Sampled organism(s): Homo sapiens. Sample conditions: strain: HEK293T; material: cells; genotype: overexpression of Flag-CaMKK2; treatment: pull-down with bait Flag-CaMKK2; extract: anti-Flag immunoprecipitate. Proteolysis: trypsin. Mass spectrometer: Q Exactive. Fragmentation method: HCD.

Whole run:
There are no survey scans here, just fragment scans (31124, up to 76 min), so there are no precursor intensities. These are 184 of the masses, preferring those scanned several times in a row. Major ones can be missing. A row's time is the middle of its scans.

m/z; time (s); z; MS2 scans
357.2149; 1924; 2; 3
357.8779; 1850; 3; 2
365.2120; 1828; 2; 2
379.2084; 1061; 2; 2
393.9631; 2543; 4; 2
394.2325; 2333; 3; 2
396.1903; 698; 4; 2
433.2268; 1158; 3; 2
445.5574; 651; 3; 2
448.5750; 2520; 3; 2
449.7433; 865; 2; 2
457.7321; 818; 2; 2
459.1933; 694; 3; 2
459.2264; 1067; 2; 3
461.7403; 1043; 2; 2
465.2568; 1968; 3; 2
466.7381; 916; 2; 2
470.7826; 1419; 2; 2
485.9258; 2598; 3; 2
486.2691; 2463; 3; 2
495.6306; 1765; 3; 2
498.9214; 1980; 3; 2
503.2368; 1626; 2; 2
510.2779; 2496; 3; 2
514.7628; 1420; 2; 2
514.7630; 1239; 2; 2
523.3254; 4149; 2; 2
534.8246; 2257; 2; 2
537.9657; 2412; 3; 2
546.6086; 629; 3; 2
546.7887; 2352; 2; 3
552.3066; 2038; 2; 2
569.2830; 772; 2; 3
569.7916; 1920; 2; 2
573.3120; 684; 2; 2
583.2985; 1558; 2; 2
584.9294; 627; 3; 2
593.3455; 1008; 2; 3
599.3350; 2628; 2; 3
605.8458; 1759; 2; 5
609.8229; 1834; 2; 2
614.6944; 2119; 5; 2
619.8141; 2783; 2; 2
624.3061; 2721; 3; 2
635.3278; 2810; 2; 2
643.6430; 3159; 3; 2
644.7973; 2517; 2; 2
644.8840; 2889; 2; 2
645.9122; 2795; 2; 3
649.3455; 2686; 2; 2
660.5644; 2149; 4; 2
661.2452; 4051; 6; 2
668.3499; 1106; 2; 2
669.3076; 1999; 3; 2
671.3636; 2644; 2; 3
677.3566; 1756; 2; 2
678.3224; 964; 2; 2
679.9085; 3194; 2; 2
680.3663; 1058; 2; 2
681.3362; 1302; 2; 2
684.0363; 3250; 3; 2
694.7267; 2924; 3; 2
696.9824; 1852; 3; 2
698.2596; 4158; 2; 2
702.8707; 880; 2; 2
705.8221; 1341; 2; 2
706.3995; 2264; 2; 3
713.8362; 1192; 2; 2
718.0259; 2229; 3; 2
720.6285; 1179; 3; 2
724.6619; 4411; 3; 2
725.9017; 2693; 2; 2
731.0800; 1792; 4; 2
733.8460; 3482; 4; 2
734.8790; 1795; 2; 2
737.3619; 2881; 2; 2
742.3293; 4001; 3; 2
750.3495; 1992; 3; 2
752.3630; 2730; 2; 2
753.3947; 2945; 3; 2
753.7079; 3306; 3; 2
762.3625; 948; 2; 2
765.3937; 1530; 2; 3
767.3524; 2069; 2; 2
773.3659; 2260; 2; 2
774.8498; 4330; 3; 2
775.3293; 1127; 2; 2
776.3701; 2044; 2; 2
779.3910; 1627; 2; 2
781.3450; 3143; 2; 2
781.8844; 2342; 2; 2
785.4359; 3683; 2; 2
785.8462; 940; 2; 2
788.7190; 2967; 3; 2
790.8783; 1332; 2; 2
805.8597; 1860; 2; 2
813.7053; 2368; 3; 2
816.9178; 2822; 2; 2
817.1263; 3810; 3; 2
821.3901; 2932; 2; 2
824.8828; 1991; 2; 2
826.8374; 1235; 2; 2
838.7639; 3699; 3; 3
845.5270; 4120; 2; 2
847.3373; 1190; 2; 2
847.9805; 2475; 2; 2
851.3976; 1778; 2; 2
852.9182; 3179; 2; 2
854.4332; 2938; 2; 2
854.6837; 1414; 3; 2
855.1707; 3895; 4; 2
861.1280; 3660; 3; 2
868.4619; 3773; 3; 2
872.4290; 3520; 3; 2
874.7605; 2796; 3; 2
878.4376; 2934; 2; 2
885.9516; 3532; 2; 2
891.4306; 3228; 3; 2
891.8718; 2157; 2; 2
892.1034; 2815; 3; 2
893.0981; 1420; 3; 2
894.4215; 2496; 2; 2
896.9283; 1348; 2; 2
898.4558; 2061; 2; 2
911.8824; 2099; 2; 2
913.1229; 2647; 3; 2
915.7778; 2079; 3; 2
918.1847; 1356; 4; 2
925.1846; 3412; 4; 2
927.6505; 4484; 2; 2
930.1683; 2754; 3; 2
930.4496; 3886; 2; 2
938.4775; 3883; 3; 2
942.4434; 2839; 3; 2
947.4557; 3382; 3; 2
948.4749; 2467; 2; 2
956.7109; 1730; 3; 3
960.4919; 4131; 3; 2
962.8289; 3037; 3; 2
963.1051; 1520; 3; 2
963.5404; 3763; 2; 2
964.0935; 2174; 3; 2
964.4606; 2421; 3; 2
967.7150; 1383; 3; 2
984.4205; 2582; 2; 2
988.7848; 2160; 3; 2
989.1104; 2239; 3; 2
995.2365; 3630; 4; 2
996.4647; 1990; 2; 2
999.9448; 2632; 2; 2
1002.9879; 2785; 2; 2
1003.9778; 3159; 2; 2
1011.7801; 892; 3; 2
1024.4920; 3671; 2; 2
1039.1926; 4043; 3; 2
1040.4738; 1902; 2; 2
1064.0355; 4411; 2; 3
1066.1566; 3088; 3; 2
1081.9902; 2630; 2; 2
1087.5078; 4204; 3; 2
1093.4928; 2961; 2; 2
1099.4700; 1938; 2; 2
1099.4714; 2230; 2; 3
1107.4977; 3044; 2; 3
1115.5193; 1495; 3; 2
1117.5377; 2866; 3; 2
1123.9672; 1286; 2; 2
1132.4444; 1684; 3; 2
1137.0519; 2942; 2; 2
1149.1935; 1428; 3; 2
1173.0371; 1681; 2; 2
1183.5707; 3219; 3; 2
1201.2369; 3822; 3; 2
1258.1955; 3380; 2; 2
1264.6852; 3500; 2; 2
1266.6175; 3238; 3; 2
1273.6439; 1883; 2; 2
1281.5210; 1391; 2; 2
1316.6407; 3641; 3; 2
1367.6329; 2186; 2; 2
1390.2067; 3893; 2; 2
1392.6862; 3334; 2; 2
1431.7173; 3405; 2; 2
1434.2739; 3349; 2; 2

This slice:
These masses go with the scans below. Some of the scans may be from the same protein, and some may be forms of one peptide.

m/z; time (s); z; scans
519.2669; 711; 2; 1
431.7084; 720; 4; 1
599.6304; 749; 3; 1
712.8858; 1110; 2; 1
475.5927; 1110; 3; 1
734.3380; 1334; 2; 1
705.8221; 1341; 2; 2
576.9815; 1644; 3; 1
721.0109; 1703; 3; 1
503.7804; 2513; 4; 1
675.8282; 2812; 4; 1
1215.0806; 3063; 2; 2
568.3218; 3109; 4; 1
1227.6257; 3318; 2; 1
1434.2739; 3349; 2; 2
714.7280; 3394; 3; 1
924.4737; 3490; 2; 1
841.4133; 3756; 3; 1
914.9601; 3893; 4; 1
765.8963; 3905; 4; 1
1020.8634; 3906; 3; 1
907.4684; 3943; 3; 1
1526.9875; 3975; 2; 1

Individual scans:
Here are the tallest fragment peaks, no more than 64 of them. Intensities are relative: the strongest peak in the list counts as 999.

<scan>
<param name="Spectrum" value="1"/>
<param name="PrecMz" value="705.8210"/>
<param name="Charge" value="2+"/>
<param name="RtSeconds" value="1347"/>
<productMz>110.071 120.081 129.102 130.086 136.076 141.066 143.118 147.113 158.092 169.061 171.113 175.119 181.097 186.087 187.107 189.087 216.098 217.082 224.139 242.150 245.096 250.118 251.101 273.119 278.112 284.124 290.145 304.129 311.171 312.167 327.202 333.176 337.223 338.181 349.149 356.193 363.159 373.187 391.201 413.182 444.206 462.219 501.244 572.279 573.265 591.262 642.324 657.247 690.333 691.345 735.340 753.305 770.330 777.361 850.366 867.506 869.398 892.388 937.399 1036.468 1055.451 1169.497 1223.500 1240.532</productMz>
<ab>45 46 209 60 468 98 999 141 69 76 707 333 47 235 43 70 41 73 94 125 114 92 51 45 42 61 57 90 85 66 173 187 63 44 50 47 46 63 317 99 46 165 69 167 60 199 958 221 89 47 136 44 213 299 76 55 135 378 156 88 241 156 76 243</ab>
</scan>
Explained peaks:
143.118	a2
171.113	b2
136.076	Imm-Y
892.388	y8
777.361	y7
1240.532	y11
1055.451	y9
186.087	internal AN
129.102	y1-H2O
591.262	y5
333.176	y3
462.219	y4
1169.497	y10
147.113	y1
242.150	b3
224.139	b3-H2O
250.118	internal NY-CO
690.333	y6
1223.500	y11-NH3
501.244	b5-H2O
158.092	internal AN-CO
130.086	y1-NH3
349.149	internal ANY
356.193	b4
444.206	y4-H2O
338.181	b4-H2O
187.107	internal SV
278.112	internal NY
Peptide matches:
#1 AVANYDSVEEGEK, confident, 99%

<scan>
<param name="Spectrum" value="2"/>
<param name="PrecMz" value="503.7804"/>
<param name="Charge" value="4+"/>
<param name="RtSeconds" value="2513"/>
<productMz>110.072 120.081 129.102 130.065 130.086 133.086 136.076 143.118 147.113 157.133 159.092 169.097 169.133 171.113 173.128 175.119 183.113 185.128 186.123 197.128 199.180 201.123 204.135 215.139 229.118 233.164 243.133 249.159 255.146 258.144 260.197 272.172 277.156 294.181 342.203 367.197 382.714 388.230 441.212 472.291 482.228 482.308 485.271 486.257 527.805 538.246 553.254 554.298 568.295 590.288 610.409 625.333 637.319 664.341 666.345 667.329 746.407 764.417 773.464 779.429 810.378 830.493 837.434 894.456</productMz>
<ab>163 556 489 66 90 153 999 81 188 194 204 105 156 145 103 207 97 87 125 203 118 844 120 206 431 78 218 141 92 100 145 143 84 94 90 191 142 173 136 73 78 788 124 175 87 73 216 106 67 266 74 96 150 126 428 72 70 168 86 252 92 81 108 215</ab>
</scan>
Explained peaks:
136.076	Imm-Y
482.308	y4
175.119	y1
110.072	Imm-H
272.172	y2
664.341	b6
255.146	y2-NH3
810.378	b7-NH3
527.805	y8-H2O^2+
830.493	y6
472.291	y7^2+
Peptide matches:
#1 VLHGEQYLELYK[+57.0215]PLPR, doubtful, 15%
#2 VLHGEQYLE[+57.0215]LYKPLPR, doubtful, 15%

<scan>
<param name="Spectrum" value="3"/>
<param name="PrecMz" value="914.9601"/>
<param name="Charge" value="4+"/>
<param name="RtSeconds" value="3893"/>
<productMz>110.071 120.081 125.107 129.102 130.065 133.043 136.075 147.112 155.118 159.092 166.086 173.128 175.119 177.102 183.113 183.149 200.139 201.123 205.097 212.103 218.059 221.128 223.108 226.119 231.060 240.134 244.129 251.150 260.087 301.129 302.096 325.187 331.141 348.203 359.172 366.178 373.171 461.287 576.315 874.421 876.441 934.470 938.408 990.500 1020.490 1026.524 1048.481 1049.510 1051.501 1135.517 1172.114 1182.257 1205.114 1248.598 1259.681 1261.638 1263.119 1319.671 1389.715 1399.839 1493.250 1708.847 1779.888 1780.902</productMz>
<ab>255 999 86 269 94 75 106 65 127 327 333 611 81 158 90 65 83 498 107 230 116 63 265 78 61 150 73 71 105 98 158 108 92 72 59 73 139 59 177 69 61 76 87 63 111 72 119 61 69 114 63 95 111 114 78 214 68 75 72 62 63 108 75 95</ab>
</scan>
Explained peaks:
120.081	Imm-F
173.128	a2
201.123	b2
166.086	y1
159.092	Imm-W
223.108	y2
110.071	Imm-H
212.103	internal NP
1261.638	y11
576.315	internal PLHID
240.134	b3-H2O
373.171	b4
1248.598	b11
1205.114	y22^2+
1020.490	b9
325.187	internal NPL
1708.847	y15
205.097	y2-H2O
260.087	internal SGD
301.129	internal WN
1780.902	y16 iso1
331.141	internal GLC[+57.0215]
183.113	b2-H2O
133.043	Imm-C(cam)
1779.888	y16
244.129	internal DK
366.178	internal HID
348.203	internal PLH
251.150	internal LH
1051.501	y9
990.500	y18^2+
359.172	internal PNF
461.287	internal PLHI
Peptide matches:
#1 LSGDWNPLHIDPNFASLAGFDKPILHGLC[+57.0215]TFGF, fairly confident, 90%

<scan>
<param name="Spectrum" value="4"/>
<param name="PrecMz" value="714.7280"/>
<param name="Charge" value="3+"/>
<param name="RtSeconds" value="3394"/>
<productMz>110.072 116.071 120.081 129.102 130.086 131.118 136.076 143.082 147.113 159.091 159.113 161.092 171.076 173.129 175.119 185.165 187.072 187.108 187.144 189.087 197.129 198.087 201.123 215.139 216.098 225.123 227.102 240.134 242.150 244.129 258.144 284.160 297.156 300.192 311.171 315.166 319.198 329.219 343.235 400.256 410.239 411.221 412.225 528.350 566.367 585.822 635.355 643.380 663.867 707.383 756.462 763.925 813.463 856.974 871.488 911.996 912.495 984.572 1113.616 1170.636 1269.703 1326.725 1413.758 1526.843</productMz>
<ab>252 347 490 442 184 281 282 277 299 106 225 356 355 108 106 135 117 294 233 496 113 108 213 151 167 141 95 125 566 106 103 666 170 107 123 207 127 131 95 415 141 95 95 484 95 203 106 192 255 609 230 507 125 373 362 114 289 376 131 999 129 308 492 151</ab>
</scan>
Explained peaks:
1170.636	y11
284.160	b3-H2O
707.383	y14^2+
242.150	internal LQ
763.925	y15^2+
189.087	b2
1413.758	y14
528.350	y5
129.102	y1-H2O
400.256	y4
984.572	y9
856.974	y17^2+
871.488	y8
161.092	a2
171.076	b2-H2O
1326.725	y13
147.113	y1
187.108	internal SV
912.495	y18-NH3^2+
663.867	y13^2+
187.144	internal TL-CO
756.462	y7
159.113	internal SV-CO
201.123	internal IS
315.166	internal QSV
585.822	y11^2+
643.380	y6
130.086	y1-NH3
297.156	internal QSV-H2O
216.098	internal QS
215.139	internal TL
1526.843	y15
1113.616	y10
1269.703	y12
240.134	internal ISG-H2O
813.463	y16^2+
187.072	internal GE
911.996	y18-H2O^2+
197.129	internal PV
198.087	internal QS-H2O
173.129	internal IS-CO
300.192	internal SVI
635.355	y12^2+
244.129	internal DK
258.144	internal ISG
343.235	y3
Peptide matches:
#1 STLQSVISGVGELDLDKGPVK, confident, 99%

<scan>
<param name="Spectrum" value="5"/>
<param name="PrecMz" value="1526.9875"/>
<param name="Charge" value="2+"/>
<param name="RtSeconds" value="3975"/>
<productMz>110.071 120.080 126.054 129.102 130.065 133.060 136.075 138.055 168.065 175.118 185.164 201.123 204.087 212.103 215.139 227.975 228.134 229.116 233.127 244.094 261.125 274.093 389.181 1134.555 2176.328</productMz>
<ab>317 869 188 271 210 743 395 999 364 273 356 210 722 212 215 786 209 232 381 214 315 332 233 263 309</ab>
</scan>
Explained peaks: none
Peptide matches: unassigned

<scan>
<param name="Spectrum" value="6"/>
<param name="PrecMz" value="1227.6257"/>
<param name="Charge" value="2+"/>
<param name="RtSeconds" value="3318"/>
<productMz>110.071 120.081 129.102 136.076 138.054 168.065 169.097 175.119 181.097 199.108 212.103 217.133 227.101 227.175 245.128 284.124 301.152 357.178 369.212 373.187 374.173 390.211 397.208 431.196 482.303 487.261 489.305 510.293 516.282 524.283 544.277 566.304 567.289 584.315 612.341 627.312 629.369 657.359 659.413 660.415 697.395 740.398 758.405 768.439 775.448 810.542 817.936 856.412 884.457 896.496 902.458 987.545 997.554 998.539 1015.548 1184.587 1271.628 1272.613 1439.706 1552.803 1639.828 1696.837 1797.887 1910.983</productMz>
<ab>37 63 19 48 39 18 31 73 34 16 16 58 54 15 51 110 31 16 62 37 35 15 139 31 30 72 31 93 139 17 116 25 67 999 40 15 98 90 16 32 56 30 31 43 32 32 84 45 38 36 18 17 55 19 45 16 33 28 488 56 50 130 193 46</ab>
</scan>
Explained peaks:
584.315	y6
1439.706	y14
1797.887	y18
516.282	a5
397.208	internal PEGL
1696.837	y17
544.277	b5
284.124	internal PEG
629.369	a6
510.293	internal PEGLI
657.359	b6
175.119	y1
487.261	y5
567.289	y6-NH3
120.081	Imm-F
369.212	internal SLPA
217.133	a2
697.395	y7
1552.803	y15
997.554	b10-H2O
227.101	internal PE
245.128	b2
1639.828	y16
1910.983	y19
1015.548	b10
768.439	y8
884.457	b9-H2O
373.187	y4-NH3
896.496	y9
374.173	b3
1271.628	y12
169.097	internal PA
431.196	b4
758.405	b7
740.398	b7-H2O
566.304	y6-H2O
902.458	b9
987.545	a10
1184.587	y11
199.108	internal PE-CO
227.175	internal LI
390.211	y4
627.312	y12-H2O^2+
Peptide matches:
#1 FPEGLITGSLPASC[+57.0215]QQALPPGSAR, confident, 99%

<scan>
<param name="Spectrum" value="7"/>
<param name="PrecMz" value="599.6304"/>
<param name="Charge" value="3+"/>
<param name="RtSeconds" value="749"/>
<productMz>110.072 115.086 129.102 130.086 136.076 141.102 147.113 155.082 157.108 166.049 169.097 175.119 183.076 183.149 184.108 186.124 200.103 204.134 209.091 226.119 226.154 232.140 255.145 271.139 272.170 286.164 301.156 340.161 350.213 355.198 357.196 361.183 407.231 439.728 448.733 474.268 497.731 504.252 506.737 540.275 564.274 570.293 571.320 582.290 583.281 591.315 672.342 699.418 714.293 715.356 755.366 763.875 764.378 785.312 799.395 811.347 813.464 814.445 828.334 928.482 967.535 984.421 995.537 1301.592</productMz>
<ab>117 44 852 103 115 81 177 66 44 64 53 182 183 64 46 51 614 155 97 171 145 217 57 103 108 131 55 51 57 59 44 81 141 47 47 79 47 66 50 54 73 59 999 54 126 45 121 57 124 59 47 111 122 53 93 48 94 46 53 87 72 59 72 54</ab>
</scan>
Explained peaks:
175.119	y1
672.342	y7
110.072	Imm-H
504.252	y5
255.145	b2-H2O
301.156	y6^2+
506.737	b8^2+
497.731	b8-H2O^2+
157.108	y1-H2O
Peptide matches:
#1 K[+57.0215]SNIHC[+57.0215]NTIAPNAGSR, doubtful, 20%
#2 KSNIH[+57.0215]C[+57.0215]NTIAPNAGSR, doubtful, 10%
#3 [+57.0215]-KSNIHC[+57.0215]NTIAPNAGSR, doubtful, 5%

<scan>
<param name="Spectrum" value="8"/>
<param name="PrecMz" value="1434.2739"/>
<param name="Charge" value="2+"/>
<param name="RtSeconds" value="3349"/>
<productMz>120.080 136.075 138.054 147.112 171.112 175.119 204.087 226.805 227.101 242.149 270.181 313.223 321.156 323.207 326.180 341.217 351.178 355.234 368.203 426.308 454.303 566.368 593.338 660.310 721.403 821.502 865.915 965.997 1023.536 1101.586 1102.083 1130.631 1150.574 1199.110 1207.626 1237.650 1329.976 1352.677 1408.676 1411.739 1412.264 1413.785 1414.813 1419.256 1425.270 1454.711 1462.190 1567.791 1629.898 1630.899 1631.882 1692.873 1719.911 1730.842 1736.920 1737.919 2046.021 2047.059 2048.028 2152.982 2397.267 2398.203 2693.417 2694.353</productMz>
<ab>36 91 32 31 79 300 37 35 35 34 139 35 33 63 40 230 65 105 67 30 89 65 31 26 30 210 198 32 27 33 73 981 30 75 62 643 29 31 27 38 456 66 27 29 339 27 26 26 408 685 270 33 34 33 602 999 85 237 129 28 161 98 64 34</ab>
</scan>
Explained peaks: none
Peptide matches: no peptide assigned

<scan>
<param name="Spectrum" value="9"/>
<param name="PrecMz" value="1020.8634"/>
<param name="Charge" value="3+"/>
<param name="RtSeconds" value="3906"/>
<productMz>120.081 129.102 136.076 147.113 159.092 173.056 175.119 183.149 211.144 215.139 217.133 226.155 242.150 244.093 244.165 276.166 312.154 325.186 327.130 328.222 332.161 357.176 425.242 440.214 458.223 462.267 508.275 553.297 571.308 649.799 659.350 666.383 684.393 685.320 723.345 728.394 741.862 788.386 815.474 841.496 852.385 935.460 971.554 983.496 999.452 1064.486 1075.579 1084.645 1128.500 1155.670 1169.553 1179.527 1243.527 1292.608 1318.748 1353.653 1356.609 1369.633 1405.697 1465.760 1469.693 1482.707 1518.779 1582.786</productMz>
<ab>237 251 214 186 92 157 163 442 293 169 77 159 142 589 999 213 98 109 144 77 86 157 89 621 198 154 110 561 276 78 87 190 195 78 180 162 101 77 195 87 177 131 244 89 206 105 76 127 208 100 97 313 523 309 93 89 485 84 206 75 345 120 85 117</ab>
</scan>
Explained peaks:
244.165	y2
183.149	a2
211.144	b2
129.102	y1-H2O
971.554	y10
120.081	Imm-F
136.076	Imm-Y
815.474	y8
147.113	y1
226.155	y2-H2O
242.150	internal ALG
1084.645	y11
1482.707	b13
1155.670	y12
1169.553	b10
1318.748	y13
332.161	internal PFS
1465.760	y14
Peptide matches:
#1 LPPFSYAYTELEAIM[+15.9949]YALGVGASIKDPK, fairly confident, 90%

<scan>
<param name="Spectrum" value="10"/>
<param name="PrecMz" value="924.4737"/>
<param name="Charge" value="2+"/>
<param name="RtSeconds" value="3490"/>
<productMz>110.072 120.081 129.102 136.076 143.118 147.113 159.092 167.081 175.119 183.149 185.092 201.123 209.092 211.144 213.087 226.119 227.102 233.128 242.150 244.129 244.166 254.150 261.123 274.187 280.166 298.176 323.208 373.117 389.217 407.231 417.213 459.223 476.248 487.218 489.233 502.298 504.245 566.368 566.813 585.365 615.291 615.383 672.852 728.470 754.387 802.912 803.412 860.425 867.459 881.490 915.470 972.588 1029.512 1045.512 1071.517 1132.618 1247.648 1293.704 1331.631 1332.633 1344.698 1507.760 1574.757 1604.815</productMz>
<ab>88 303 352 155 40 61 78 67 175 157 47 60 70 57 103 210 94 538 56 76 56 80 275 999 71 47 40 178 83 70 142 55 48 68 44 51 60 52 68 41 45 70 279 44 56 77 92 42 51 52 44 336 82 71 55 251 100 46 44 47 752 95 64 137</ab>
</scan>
Explained peaks:
274.187	y2
1344.698	y11
233.128	internal PY-CO
972.588	y8
120.081	Imm-F
672.852	y11^2+
261.123	internal PY
1132.618	y9
226.119	b2-H2O
373.117	internal PDC[+57.0215]
175.119	y1
136.076	Imm-Y
1604.815	y13
213.087	internal PD
1247.648	y10
1507.760	y12
227.102	b2-NH3
803.412	y13^2+ iso1
389.217	y3
802.912	y13^2+
244.129	b2
615.383	y5
487.218	b4-NH3
566.813	y9^2+
1574.757	b13
504.245	b4
754.387	y12^2+
502.298	y4
476.248	a4
185.092	internal PD-CO
915.470	precursor-H2O^2+
728.470	y6
Peptide matches:
#1 DKPYPDC[+57.0215]PFLLLDVR, confident, 99%

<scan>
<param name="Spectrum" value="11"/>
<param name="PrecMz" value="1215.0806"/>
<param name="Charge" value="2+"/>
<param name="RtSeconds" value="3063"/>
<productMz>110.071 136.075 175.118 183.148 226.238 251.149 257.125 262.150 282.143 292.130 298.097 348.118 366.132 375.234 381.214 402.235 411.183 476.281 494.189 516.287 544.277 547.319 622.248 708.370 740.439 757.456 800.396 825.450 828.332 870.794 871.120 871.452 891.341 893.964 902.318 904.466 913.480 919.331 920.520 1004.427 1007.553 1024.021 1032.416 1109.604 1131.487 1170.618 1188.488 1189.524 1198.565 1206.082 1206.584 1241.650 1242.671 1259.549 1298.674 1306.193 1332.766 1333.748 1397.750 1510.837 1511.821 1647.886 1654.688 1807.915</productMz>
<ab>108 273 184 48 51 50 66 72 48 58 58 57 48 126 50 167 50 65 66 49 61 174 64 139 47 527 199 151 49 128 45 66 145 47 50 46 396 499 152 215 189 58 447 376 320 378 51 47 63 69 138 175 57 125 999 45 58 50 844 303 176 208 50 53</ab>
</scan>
Explained peaks:
1298.674	y12
1397.750	y13
757.456	y7
919.331	b7
1032.416	b8
1170.618	y10
1131.487	b9
1510.837	y14
136.075	Imm-Y
1004.427	a8
1647.886	y15
1007.553	y9
175.118	y1
1241.650	y11
547.319	y5
920.520	y8
891.341	a7
1206.584	precursor-NH3^2+
375.234	y3
1259.549	b11
110.071	Imm-H
262.150	y2
1206.082	precursor-H2O^2+
494.189	b4
257.125	internal QQ
476.281	y4
622.248	b5
298.097	internal C[+57.0215]H
292.130	internal YQ
1024.021	y18-NH3^2+
348.118	b3-H2O
1807.915	y16
251.149	internal HI
411.183	internal C[+57.0215]HI
902.318	b7-NH3
1654.688	b14-H2O
828.332	b14-NH3^2+
366.132	b3
740.439	y7-NH3
904.466	y16^2+
Peptide matches:
#1 DSYQQC[+57.0215]HIVGAYSYPIATLSR, confident, 99%

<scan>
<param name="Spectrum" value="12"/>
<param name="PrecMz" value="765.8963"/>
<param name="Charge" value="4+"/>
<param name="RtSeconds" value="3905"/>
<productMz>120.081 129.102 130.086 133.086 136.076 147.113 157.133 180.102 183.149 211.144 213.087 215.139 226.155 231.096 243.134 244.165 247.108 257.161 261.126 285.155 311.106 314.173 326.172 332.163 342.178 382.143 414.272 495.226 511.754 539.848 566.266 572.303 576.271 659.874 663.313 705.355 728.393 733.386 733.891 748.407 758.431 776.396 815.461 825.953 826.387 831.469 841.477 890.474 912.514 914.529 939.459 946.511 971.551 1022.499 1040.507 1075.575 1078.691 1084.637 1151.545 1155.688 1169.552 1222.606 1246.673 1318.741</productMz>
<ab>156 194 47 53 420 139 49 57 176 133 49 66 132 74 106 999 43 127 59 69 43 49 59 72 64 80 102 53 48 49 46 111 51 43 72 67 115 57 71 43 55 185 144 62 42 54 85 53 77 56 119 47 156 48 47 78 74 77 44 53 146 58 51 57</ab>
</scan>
Same neutral mass as scan 9, at another charge and at about the same time. Recurring here: that scan's b2, b10, y1, y2, y8, y10, y11 and y13.
Explained peaks:
244.165	y2
136.076	Imm-Y
129.102	y1-H2O
776.396	b7
183.149	a2
971.551	y10
120.081	Imm-F
1169.552	b10
815.461	y8
147.113	y1
211.144	b2
226.155	y2-H2O
939.459	b8
243.134	internal EL
382.143	internal M[+15.9949]YA
1084.637	y11
231.096	internal TE
332.163	internal PFS
663.313	internal PPFSYA
733.891	y14^2+ iso1
285.155	internal GVGA
705.355	b6
215.139	internal EL-CO
342.178	internal PPF
261.126	internal IM[+15.9949]
180.102	y3^2+
1318.741	y13
733.386	y14^2+
914.529	y9
495.226	internal PFSY
213.087	internal DP
314.173	internal LEA
1022.499	b9-H2O
130.086	y1-NH3
946.511	y18^2+
1040.507	b9
1151.545	b10-H2O
311.106	internal M[+15.9949]Y
659.874	y13^2+
748.407	a7
Peptide matches:
#1 LPPFSYAYTELEAIM[+15.9949]YALGVGASIKDPK, confident, 98%

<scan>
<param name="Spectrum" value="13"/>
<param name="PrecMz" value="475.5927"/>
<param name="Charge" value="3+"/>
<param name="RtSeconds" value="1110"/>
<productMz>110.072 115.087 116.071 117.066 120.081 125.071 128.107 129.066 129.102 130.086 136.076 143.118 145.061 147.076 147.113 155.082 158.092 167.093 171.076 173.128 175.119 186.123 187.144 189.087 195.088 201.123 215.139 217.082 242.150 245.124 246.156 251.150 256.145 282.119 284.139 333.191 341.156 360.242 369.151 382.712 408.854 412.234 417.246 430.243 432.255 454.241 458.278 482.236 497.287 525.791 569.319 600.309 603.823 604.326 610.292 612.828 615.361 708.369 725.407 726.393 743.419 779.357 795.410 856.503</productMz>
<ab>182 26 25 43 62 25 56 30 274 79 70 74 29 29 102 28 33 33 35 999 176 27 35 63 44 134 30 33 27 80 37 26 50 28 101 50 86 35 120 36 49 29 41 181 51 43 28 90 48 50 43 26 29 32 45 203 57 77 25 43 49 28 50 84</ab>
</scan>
Explained peaks:
173.128	a2
129.102	y1-H2O
612.828	y11^2+
110.072	Imm-H
430.243	y3
201.123	b2
369.151	internal SSGH
147.113	y1
284.139	internal PW
856.503	y7
130.086	y1-NH3
615.361	y5
333.191	y2
525.791	y9^2+
256.145	internal PW-CO
743.419	y6
497.287	y8^2+
195.088	internal GH
117.066	internal SG-CO
726.393	y6-NH3
167.093	internal GH-CO
604.326	y11-H2O^2+ iso1
145.061	internal SG
603.823	y11-H2O^2+
412.234	y3-H2O
282.119	internal SGH
242.150	internal LQ
186.123	internal GK
251.150	internal HL
Peptide matches:
#1 SLSSGHLQGKPWK, confident, 99%

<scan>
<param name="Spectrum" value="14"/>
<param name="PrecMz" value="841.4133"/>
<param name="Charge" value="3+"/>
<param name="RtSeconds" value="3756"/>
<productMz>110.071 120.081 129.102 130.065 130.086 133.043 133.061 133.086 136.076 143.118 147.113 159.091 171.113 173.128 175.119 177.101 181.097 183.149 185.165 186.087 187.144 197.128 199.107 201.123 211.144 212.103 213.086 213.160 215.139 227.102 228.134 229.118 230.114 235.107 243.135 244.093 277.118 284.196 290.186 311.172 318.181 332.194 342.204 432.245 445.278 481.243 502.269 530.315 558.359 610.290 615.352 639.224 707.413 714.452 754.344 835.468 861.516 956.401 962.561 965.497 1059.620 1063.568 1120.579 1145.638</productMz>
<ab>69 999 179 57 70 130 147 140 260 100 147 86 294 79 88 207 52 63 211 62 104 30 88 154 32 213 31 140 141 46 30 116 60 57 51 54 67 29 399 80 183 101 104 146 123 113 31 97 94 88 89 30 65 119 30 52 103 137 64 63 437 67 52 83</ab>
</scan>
Explained peaks:
120.081	Imm-F
1059.620	y10
290.186	a2
171.113	internal IG
136.076	Imm-Y
185.165	internal VI-CO
177.101	a1
318.181	b2
129.102	y1-H2O
147.113	y1
213.160	internal VI
956.401	b8
133.043	Imm-C(cam)
445.278	y4
714.452	y7
481.243	b3
861.516	y8
332.194	y3
143.118	internal IG-CO
530.315	y10^2+
558.359	y5
615.352	internal PTFGVI
610.290	b4
199.107	internal PT
130.086	y1-NH3
962.561	y9
183.149	internal LP-CO
186.087	internal GQ
235.107	internal FS
181.097	internal PT-H2O
211.144	internal LP
502.269	internal PTFGV
754.344	b6
284.196	internal IIG
Peptide matches:
#1 [+57.0215]-FIYEGSSDFSC[+57.0215]LPTFGVIIGQK, leaning, 70%

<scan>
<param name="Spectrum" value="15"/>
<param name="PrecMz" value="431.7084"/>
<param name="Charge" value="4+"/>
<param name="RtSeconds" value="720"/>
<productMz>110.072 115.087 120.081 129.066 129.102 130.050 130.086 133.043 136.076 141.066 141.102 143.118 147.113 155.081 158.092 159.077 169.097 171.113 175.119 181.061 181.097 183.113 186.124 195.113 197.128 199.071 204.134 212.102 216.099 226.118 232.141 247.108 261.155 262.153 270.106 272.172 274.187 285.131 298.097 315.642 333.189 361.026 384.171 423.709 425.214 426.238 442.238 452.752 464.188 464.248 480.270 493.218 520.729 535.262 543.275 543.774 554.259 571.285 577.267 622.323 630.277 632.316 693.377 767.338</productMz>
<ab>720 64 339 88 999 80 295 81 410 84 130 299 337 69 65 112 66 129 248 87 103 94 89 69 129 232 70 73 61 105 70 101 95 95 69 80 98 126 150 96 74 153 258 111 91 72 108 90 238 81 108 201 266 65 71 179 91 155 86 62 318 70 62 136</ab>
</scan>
Explained peaks:
110.072	Imm-H
120.081	b3-H2O^2+
630.277	y5
520.729	y8^2+
384.171	y6^2+
175.119	y1
464.188	y7^2+
493.218	y4
571.285	b6
767.338	y6
442.238	b5
315.642	y5^2+
425.214	b5-NH3
554.259	b6-NH3
186.124	b2
577.267	y9^2+
133.043	Imm-C(cam)
333.189	y3
232.141	y2
169.097	b2-NH3
158.092	y1-NH3
Peptide matches:
#1 KGAQGEILC[+57.0215]HHC[+57.0215]TGR, confident, 99%

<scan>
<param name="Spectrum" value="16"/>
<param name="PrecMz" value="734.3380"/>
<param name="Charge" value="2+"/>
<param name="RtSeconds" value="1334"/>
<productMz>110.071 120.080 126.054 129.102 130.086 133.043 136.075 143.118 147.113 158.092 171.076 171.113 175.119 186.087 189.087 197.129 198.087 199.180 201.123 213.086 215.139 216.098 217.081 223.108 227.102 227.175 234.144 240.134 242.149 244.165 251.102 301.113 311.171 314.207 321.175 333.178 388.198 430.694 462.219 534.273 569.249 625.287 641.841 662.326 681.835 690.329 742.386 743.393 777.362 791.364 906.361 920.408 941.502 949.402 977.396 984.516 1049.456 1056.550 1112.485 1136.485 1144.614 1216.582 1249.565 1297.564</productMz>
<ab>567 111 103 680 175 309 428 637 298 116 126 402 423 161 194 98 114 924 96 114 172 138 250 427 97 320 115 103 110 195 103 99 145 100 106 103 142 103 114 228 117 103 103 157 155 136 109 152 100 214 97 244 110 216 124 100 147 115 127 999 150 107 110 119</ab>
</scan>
Compared with scan 1, this peptide measures about 57.03 Da heavier. Recurring here: scan 1's b2, b3, y1, y3, y4, y6 and y7. Shifted by that mass: scan 1's y8 to 949.402, y9 to 1112.485, y11 to 1297.564.
Explained peaks:
129.102	y1-H2O
143.118	a2
136.075	Imm-Y
171.113	b2
147.113	y1
949.402	y8
130.086	y1-NH3
690.329	y6
1112.485	y9
1297.564	y11
462.219	y4
242.149	b3
333.178	y3
777.362	y7
Peptide matches:
#1 AVANYD[+57.0215]SVEEGEK, fairly confident, 90%

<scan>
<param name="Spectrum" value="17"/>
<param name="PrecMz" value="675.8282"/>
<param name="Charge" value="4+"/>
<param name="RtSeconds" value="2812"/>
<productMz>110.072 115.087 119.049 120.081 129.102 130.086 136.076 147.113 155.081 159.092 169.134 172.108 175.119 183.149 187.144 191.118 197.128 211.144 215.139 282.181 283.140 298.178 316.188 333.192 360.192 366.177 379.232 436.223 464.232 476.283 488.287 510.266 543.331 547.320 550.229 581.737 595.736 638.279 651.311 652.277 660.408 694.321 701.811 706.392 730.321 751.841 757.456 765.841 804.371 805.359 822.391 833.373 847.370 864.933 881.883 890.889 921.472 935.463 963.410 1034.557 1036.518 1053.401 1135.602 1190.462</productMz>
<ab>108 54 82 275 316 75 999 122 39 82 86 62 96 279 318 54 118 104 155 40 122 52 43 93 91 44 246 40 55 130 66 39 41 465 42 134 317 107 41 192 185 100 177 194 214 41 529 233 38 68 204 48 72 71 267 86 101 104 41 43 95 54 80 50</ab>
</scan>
Relative to scan 11, the neutral mass is about 271.14 Da heavier. Shared peaks include that scan's y1, y4, y5 and y7. Shifted by that mass: scan 11's b7 to 1190.462 (b9 here).
Explained peaks:
136.076	Imm-Y
757.456	y7
547.320	y5
187.144	internal TL-CO
595.736	b9^2+
183.149	internal PI-CO
881.883	b15-H2O^2+
379.232	y7^2+
765.841	b13^2+
730.321	b12^2+
652.277	b10^2+
660.408	y6
701.811	b11^2+
215.139	internal TL
476.283	y4
197.128	internal TL-H2O
110.072	Imm-H
211.144	internal PI
175.119	y1
890.889	b15^2+
847.370	b14^2+
1053.401	b8
1190.462	b9
963.410	b16-H2O^2+
282.181	internal PIA
Peptide matches:
#1 DRDSYQQC[+57.0215]HIVGAYSYPIATLSR, confident, 99%

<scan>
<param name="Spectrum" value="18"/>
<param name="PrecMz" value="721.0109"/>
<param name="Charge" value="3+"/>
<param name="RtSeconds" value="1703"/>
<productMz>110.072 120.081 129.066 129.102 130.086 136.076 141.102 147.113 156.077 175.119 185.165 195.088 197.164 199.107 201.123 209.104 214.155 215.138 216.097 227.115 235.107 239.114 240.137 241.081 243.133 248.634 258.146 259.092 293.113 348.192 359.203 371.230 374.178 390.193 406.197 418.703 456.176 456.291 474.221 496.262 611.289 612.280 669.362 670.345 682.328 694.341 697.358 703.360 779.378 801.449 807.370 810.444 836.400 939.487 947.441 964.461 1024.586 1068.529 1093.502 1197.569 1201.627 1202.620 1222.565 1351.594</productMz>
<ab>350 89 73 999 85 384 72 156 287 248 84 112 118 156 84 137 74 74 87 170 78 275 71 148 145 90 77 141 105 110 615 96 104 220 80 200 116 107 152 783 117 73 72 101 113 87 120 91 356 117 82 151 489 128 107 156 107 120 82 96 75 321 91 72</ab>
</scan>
Explained peaks:
496.262	y4
359.203	y3
836.400	y8
136.076	Imm-Y
779.378	y7
110.072	Imm-H
175.119	y1
390.193	y7^2+
418.703	y8^2+
964.461	y9
474.221	y9-NH3^2+
810.444	b6
241.081	internal EE-H2O
243.133	internal IE
259.092	internal EE
939.487	b7
697.358	b5
1068.529	b8
611.289	y5
456.176	internal EYY
682.328	y6
947.441	y9-NH3
293.113	internal EY
371.230	b3
1197.569	b9
248.634	y4^2+
1093.502	y10
406.197	internal IEY
215.138	internal IE-CO
1351.594	y12
669.362	a5
Peptide matches:
#1 KIEYYLEEEQGPADHPSR, confident, 99%

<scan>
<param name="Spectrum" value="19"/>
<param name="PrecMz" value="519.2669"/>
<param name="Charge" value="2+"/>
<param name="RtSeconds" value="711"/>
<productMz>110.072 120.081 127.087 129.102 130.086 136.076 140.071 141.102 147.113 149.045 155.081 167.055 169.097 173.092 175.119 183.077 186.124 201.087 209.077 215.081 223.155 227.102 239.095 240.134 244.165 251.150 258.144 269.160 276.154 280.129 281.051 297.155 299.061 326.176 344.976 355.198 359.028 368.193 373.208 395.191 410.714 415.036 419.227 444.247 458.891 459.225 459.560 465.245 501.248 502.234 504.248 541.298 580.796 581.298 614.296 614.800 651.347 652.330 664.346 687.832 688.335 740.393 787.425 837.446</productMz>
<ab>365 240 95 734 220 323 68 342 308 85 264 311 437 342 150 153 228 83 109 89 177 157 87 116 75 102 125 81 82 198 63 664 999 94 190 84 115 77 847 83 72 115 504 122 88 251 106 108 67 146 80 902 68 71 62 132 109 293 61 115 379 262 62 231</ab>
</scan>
Explained peaks:
541.298	y5
373.208	y3
129.102	y1-H2O
297.155	internal PAQ
419.227	y8^2+
173.092	a2
147.113	y1
652.330	y6-NH3
740.393	y7
837.446	y8
130.086	y1-NH3
280.129	b3-H2O
183.077	b2-H2O
258.144	y2-H2O
444.247	y4
240.134	internal APA
651.347	y6-H2O
465.245	internal PAQPA
326.176	y6-H2O^2+
355.198	y3-H2O
395.191	internal PAPE
201.087	b2
276.154	y2
368.193	internal APAQ
410.714	y8-NH3^2+
Peptide matches:
#1 EAPAQPAPEK, confident, 99%

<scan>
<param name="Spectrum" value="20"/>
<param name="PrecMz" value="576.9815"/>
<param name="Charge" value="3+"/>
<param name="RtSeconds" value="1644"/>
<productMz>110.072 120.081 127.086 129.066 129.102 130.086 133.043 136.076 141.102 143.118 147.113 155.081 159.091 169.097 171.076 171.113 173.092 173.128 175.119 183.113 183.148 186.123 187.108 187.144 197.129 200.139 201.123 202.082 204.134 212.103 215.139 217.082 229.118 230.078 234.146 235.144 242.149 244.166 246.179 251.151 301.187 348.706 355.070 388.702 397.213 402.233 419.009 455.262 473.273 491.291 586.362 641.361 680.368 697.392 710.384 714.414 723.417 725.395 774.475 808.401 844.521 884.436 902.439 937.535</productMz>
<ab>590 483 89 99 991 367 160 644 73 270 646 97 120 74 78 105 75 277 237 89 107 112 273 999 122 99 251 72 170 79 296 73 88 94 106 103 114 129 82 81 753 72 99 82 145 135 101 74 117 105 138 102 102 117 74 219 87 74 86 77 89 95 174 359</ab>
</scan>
Explained peaks:
129.102	y1-H2O
301.187	y3
147.113	y1
130.086	y1-NH3
187.108	y2-NH3
714.414	y7
902.439	b8
204.134	y2
133.043	Imm-C(cam)
402.233	y4
697.392	y7-NH3
473.273	y5
186.123	y2-H2O
641.361	b6
884.436	b8-H2O
455.262	y5-H2O
348.706	y7-H2O^2+
Peptide matches:
#1 KPLTSNC[+57.0215]TIQIATPGK, confident, 99%

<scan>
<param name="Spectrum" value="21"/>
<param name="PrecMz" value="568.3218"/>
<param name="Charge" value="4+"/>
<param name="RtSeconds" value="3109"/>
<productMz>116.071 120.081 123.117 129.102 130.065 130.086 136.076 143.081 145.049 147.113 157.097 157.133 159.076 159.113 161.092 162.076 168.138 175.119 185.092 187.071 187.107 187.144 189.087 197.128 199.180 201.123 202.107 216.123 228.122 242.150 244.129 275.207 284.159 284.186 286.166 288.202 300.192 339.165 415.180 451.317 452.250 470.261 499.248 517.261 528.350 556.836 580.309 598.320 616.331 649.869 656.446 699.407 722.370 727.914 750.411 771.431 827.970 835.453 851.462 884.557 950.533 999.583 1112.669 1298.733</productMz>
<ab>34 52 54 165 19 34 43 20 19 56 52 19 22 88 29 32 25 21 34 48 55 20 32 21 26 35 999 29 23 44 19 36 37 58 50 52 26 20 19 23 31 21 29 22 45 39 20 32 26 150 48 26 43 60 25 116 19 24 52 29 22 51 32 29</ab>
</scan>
Against scan 4, the neutral mass is about 128.10 Da heavier. Shared peaks include scan 4's b2 and y1. Moved by the same mass: scan 4's y4 to 528.350 (y5 here), y5 to 656.446 (y6 here), y7 to 884.557 (y8 here), y8 to 999.583 (y9 here), y9 to 1112.669 (y10 here).
Explained peaks:
129.102	y1-H2O
649.869	y12^2+
771.431	y15^2+
727.914	y14^2+
147.113	y1
999.583	y9
656.446	y6
528.350	y5
556.836	y10^2+
284.159	b3-H2O
275.207	y2
130.086	y1-NH3
189.087	b2
1112.669	y10
598.320	b6-H2O
884.557	y8
1298.733	y12
499.248	b5-H2O
161.092	a2
616.331	b6
300.192	internal SVI
699.407	y13^2+
517.261	b5
415.180	internal GELD
244.129	internal SGV
827.970	y16^2+
Peptide matches:
#1 STLQSVISGVGELDLDKGPVKK, confident, 99%

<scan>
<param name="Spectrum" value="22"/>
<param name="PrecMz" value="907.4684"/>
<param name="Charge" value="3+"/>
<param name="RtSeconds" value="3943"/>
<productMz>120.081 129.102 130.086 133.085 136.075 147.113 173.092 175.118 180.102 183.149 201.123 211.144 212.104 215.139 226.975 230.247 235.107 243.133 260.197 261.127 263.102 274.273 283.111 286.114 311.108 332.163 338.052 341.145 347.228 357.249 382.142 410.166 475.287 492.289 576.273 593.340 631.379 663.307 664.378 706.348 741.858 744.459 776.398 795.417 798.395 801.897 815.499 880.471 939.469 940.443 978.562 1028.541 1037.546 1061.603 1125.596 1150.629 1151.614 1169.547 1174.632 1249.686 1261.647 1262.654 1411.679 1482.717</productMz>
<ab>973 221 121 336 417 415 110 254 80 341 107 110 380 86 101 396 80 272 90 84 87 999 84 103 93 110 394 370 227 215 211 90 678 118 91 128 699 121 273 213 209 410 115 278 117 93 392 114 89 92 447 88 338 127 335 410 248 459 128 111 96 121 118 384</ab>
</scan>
Relative to scan 12, this peptide measures about 340.17 Da lighter. Recurring here: that scan's b2, b7, b8, b10 and y1. Shifted by that mass: that scan's y8 to 475.287 (y5 here), y10 to 631.379 (y7 here), y11 to 744.459 (y8 here), y13 to 978.562 (y10 here).
Explained peaks:
120.081	Imm-F
631.379	y7
475.287	y5
1169.547	b10
978.562	y10
136.075	Imm-Y
147.113	y1
744.459	y8
815.499	y9
1482.717	b13
183.149	a2
1125.596	y11
243.133	internal EL
347.228	y3
129.102	y1-H2O
382.142	internal M[+15.9949]YA
1061.603	y11-CH4SO
130.086	y1-NH3
1411.679	b12
776.398	b7
332.163	internal PFS
211.144	b2
201.123	y4-NH3^2+
311.108	internal M[+15.9949]Y
260.197	y2
939.469	b8
215.139	internal EL-CO
261.127	internal IM[+15.9949]
283.111	internal M[+15.9949]Y-CO
235.107	internal FS
Peptide matches:
#1 LPPFSYAYTELEAIM[+15.9949]YALGVGASIK, confident, 99%

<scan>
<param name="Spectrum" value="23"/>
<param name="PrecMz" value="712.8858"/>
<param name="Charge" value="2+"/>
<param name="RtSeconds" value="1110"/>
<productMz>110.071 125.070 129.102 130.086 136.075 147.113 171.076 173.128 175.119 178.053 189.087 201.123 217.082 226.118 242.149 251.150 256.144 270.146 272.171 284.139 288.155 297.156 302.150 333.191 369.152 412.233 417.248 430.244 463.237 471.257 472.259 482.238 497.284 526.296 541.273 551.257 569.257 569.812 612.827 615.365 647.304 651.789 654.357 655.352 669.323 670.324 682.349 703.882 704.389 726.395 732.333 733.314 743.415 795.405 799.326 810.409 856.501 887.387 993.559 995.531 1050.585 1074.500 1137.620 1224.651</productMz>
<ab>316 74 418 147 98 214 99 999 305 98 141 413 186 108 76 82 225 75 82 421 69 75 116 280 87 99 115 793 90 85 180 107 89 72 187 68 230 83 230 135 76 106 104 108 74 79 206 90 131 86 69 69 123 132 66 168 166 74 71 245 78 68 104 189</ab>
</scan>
The same neutral mass as scan 13, in a different charge state and at about the same time. Shared peaks include scan 13's y1, y2, y3, y5, y6, y7, y8^2+ and y11^2+.
Explained peaks:
173.128	a2
430.244	y3
284.139	internal PW
129.102	y1-H2O
201.123	b2
110.071	Imm-H
333.191	y2
995.531	b10
612.827	y11^2+
256.144	internal PW-CO
147.113	y1
682.349	b7
1224.651	y11
810.409	b8
856.501	y7
130.086	y1-NH3
615.365	y5
704.389	precursor-H2O^2+ iso1
743.415	y6
654.357	a7
1137.620	y10
412.233	y3-H2O
703.882	precursor-H2O^2+
497.284	y8^2+
369.152	internal SSGH
726.395	y6-NH3
251.150	internal HL
1050.585	y9
242.149	internal LQ
270.146	b3-H2O
993.559	y8
288.155	b3
551.257	b6-H2O
Peptide matches:
#1 SLSSGHLQGKPWK, confident, 99%

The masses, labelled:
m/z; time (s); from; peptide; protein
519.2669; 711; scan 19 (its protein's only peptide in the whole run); EAPAQPAPEK; SF3A2 (rests on one peptide)
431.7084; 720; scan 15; KGAQGEILC[+57.0215]HHC[+57.0215]TGR; GATAD1
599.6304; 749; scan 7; K[+57.0215]SNIHC[+57.0215]NTIAPNAGSR (only a guess); HSD17B4, if the peptide is right
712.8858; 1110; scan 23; SLSSGHLQGKPWK; CEP41
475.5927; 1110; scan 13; SLSSGHLQGKPWK; CEP41
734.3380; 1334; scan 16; AVANYD[+57.0215]SVEEGEK; HSD17B4
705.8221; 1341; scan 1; AVANYDSVEEGEK; HSD17B4
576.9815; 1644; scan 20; KPLTSNC[+57.0215]TIQIATPGK; WDR43
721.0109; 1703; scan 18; KIEYYLEEEQGPADHPSR; CEP41
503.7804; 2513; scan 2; VLHGEQYLELYK[+57.0215]PLPR (only a guess); HSD17B4, if the peptide is right
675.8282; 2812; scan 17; DRDSYQQC[+57.0215]HIVGAYSYPIATLSR; CEP41
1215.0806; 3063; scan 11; DSYQQC[+57.0215]HIVGAYSYPIATLSR; CEP41
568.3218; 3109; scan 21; STLQSVISGVGELDLDKGPVKK; CEP41
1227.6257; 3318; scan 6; FPEGLITGSLPASC[+57.0215]QQALPPGSAR; CEP41
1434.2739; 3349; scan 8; unknown; -
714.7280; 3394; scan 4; STLQSVISGVGELDLDKGPVK; CEP41
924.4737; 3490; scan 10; DKPYPDC[+57.0215]PFLLLDVR; CEP41
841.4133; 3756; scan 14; [+57.0215]-FIYEGSSDFSC[+57.0215]LPTFGVIIGQK (uncertain); HSD17B4, if the peptide is right
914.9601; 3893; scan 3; LSGDWNPLHIDPNFASLAGFDKPILHGLC[+57.0215]TFGF; HSD17B4
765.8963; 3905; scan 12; LPPFSYAYTELEAIM[+15.9949]YALGVGASIKDPK; HSD17B4
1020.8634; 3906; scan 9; LPPFSYAYTELEAIM[+15.9949]YALGVGASIKDPK; HSD17B4
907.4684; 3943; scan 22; LPPFSYAYTELEAIM[+15.9949]YALGVGASIK; HSD17B4
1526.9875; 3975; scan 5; unknown; -

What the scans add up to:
- Scans 1, 3, 9, 12, 16 and 22: 4 peptides of Peroxisomal multifunctional enzyme type 2 (HSD17B4, P51659). These scans cover residues 69-81, 332-359 and 507-539 of its 736 residues. Scans 2, 7 and 14 may belong here too.
- Scans 4, 6, 10, 11, 13, 17, 18, 21 and 23: 8 peptides of Centrosomal protein of 41 kDa (CEP41, Q9BYV8). These scans cover residues 137-158, 165-202, 261-284, 309-326 and 361-373 of its 373 residues.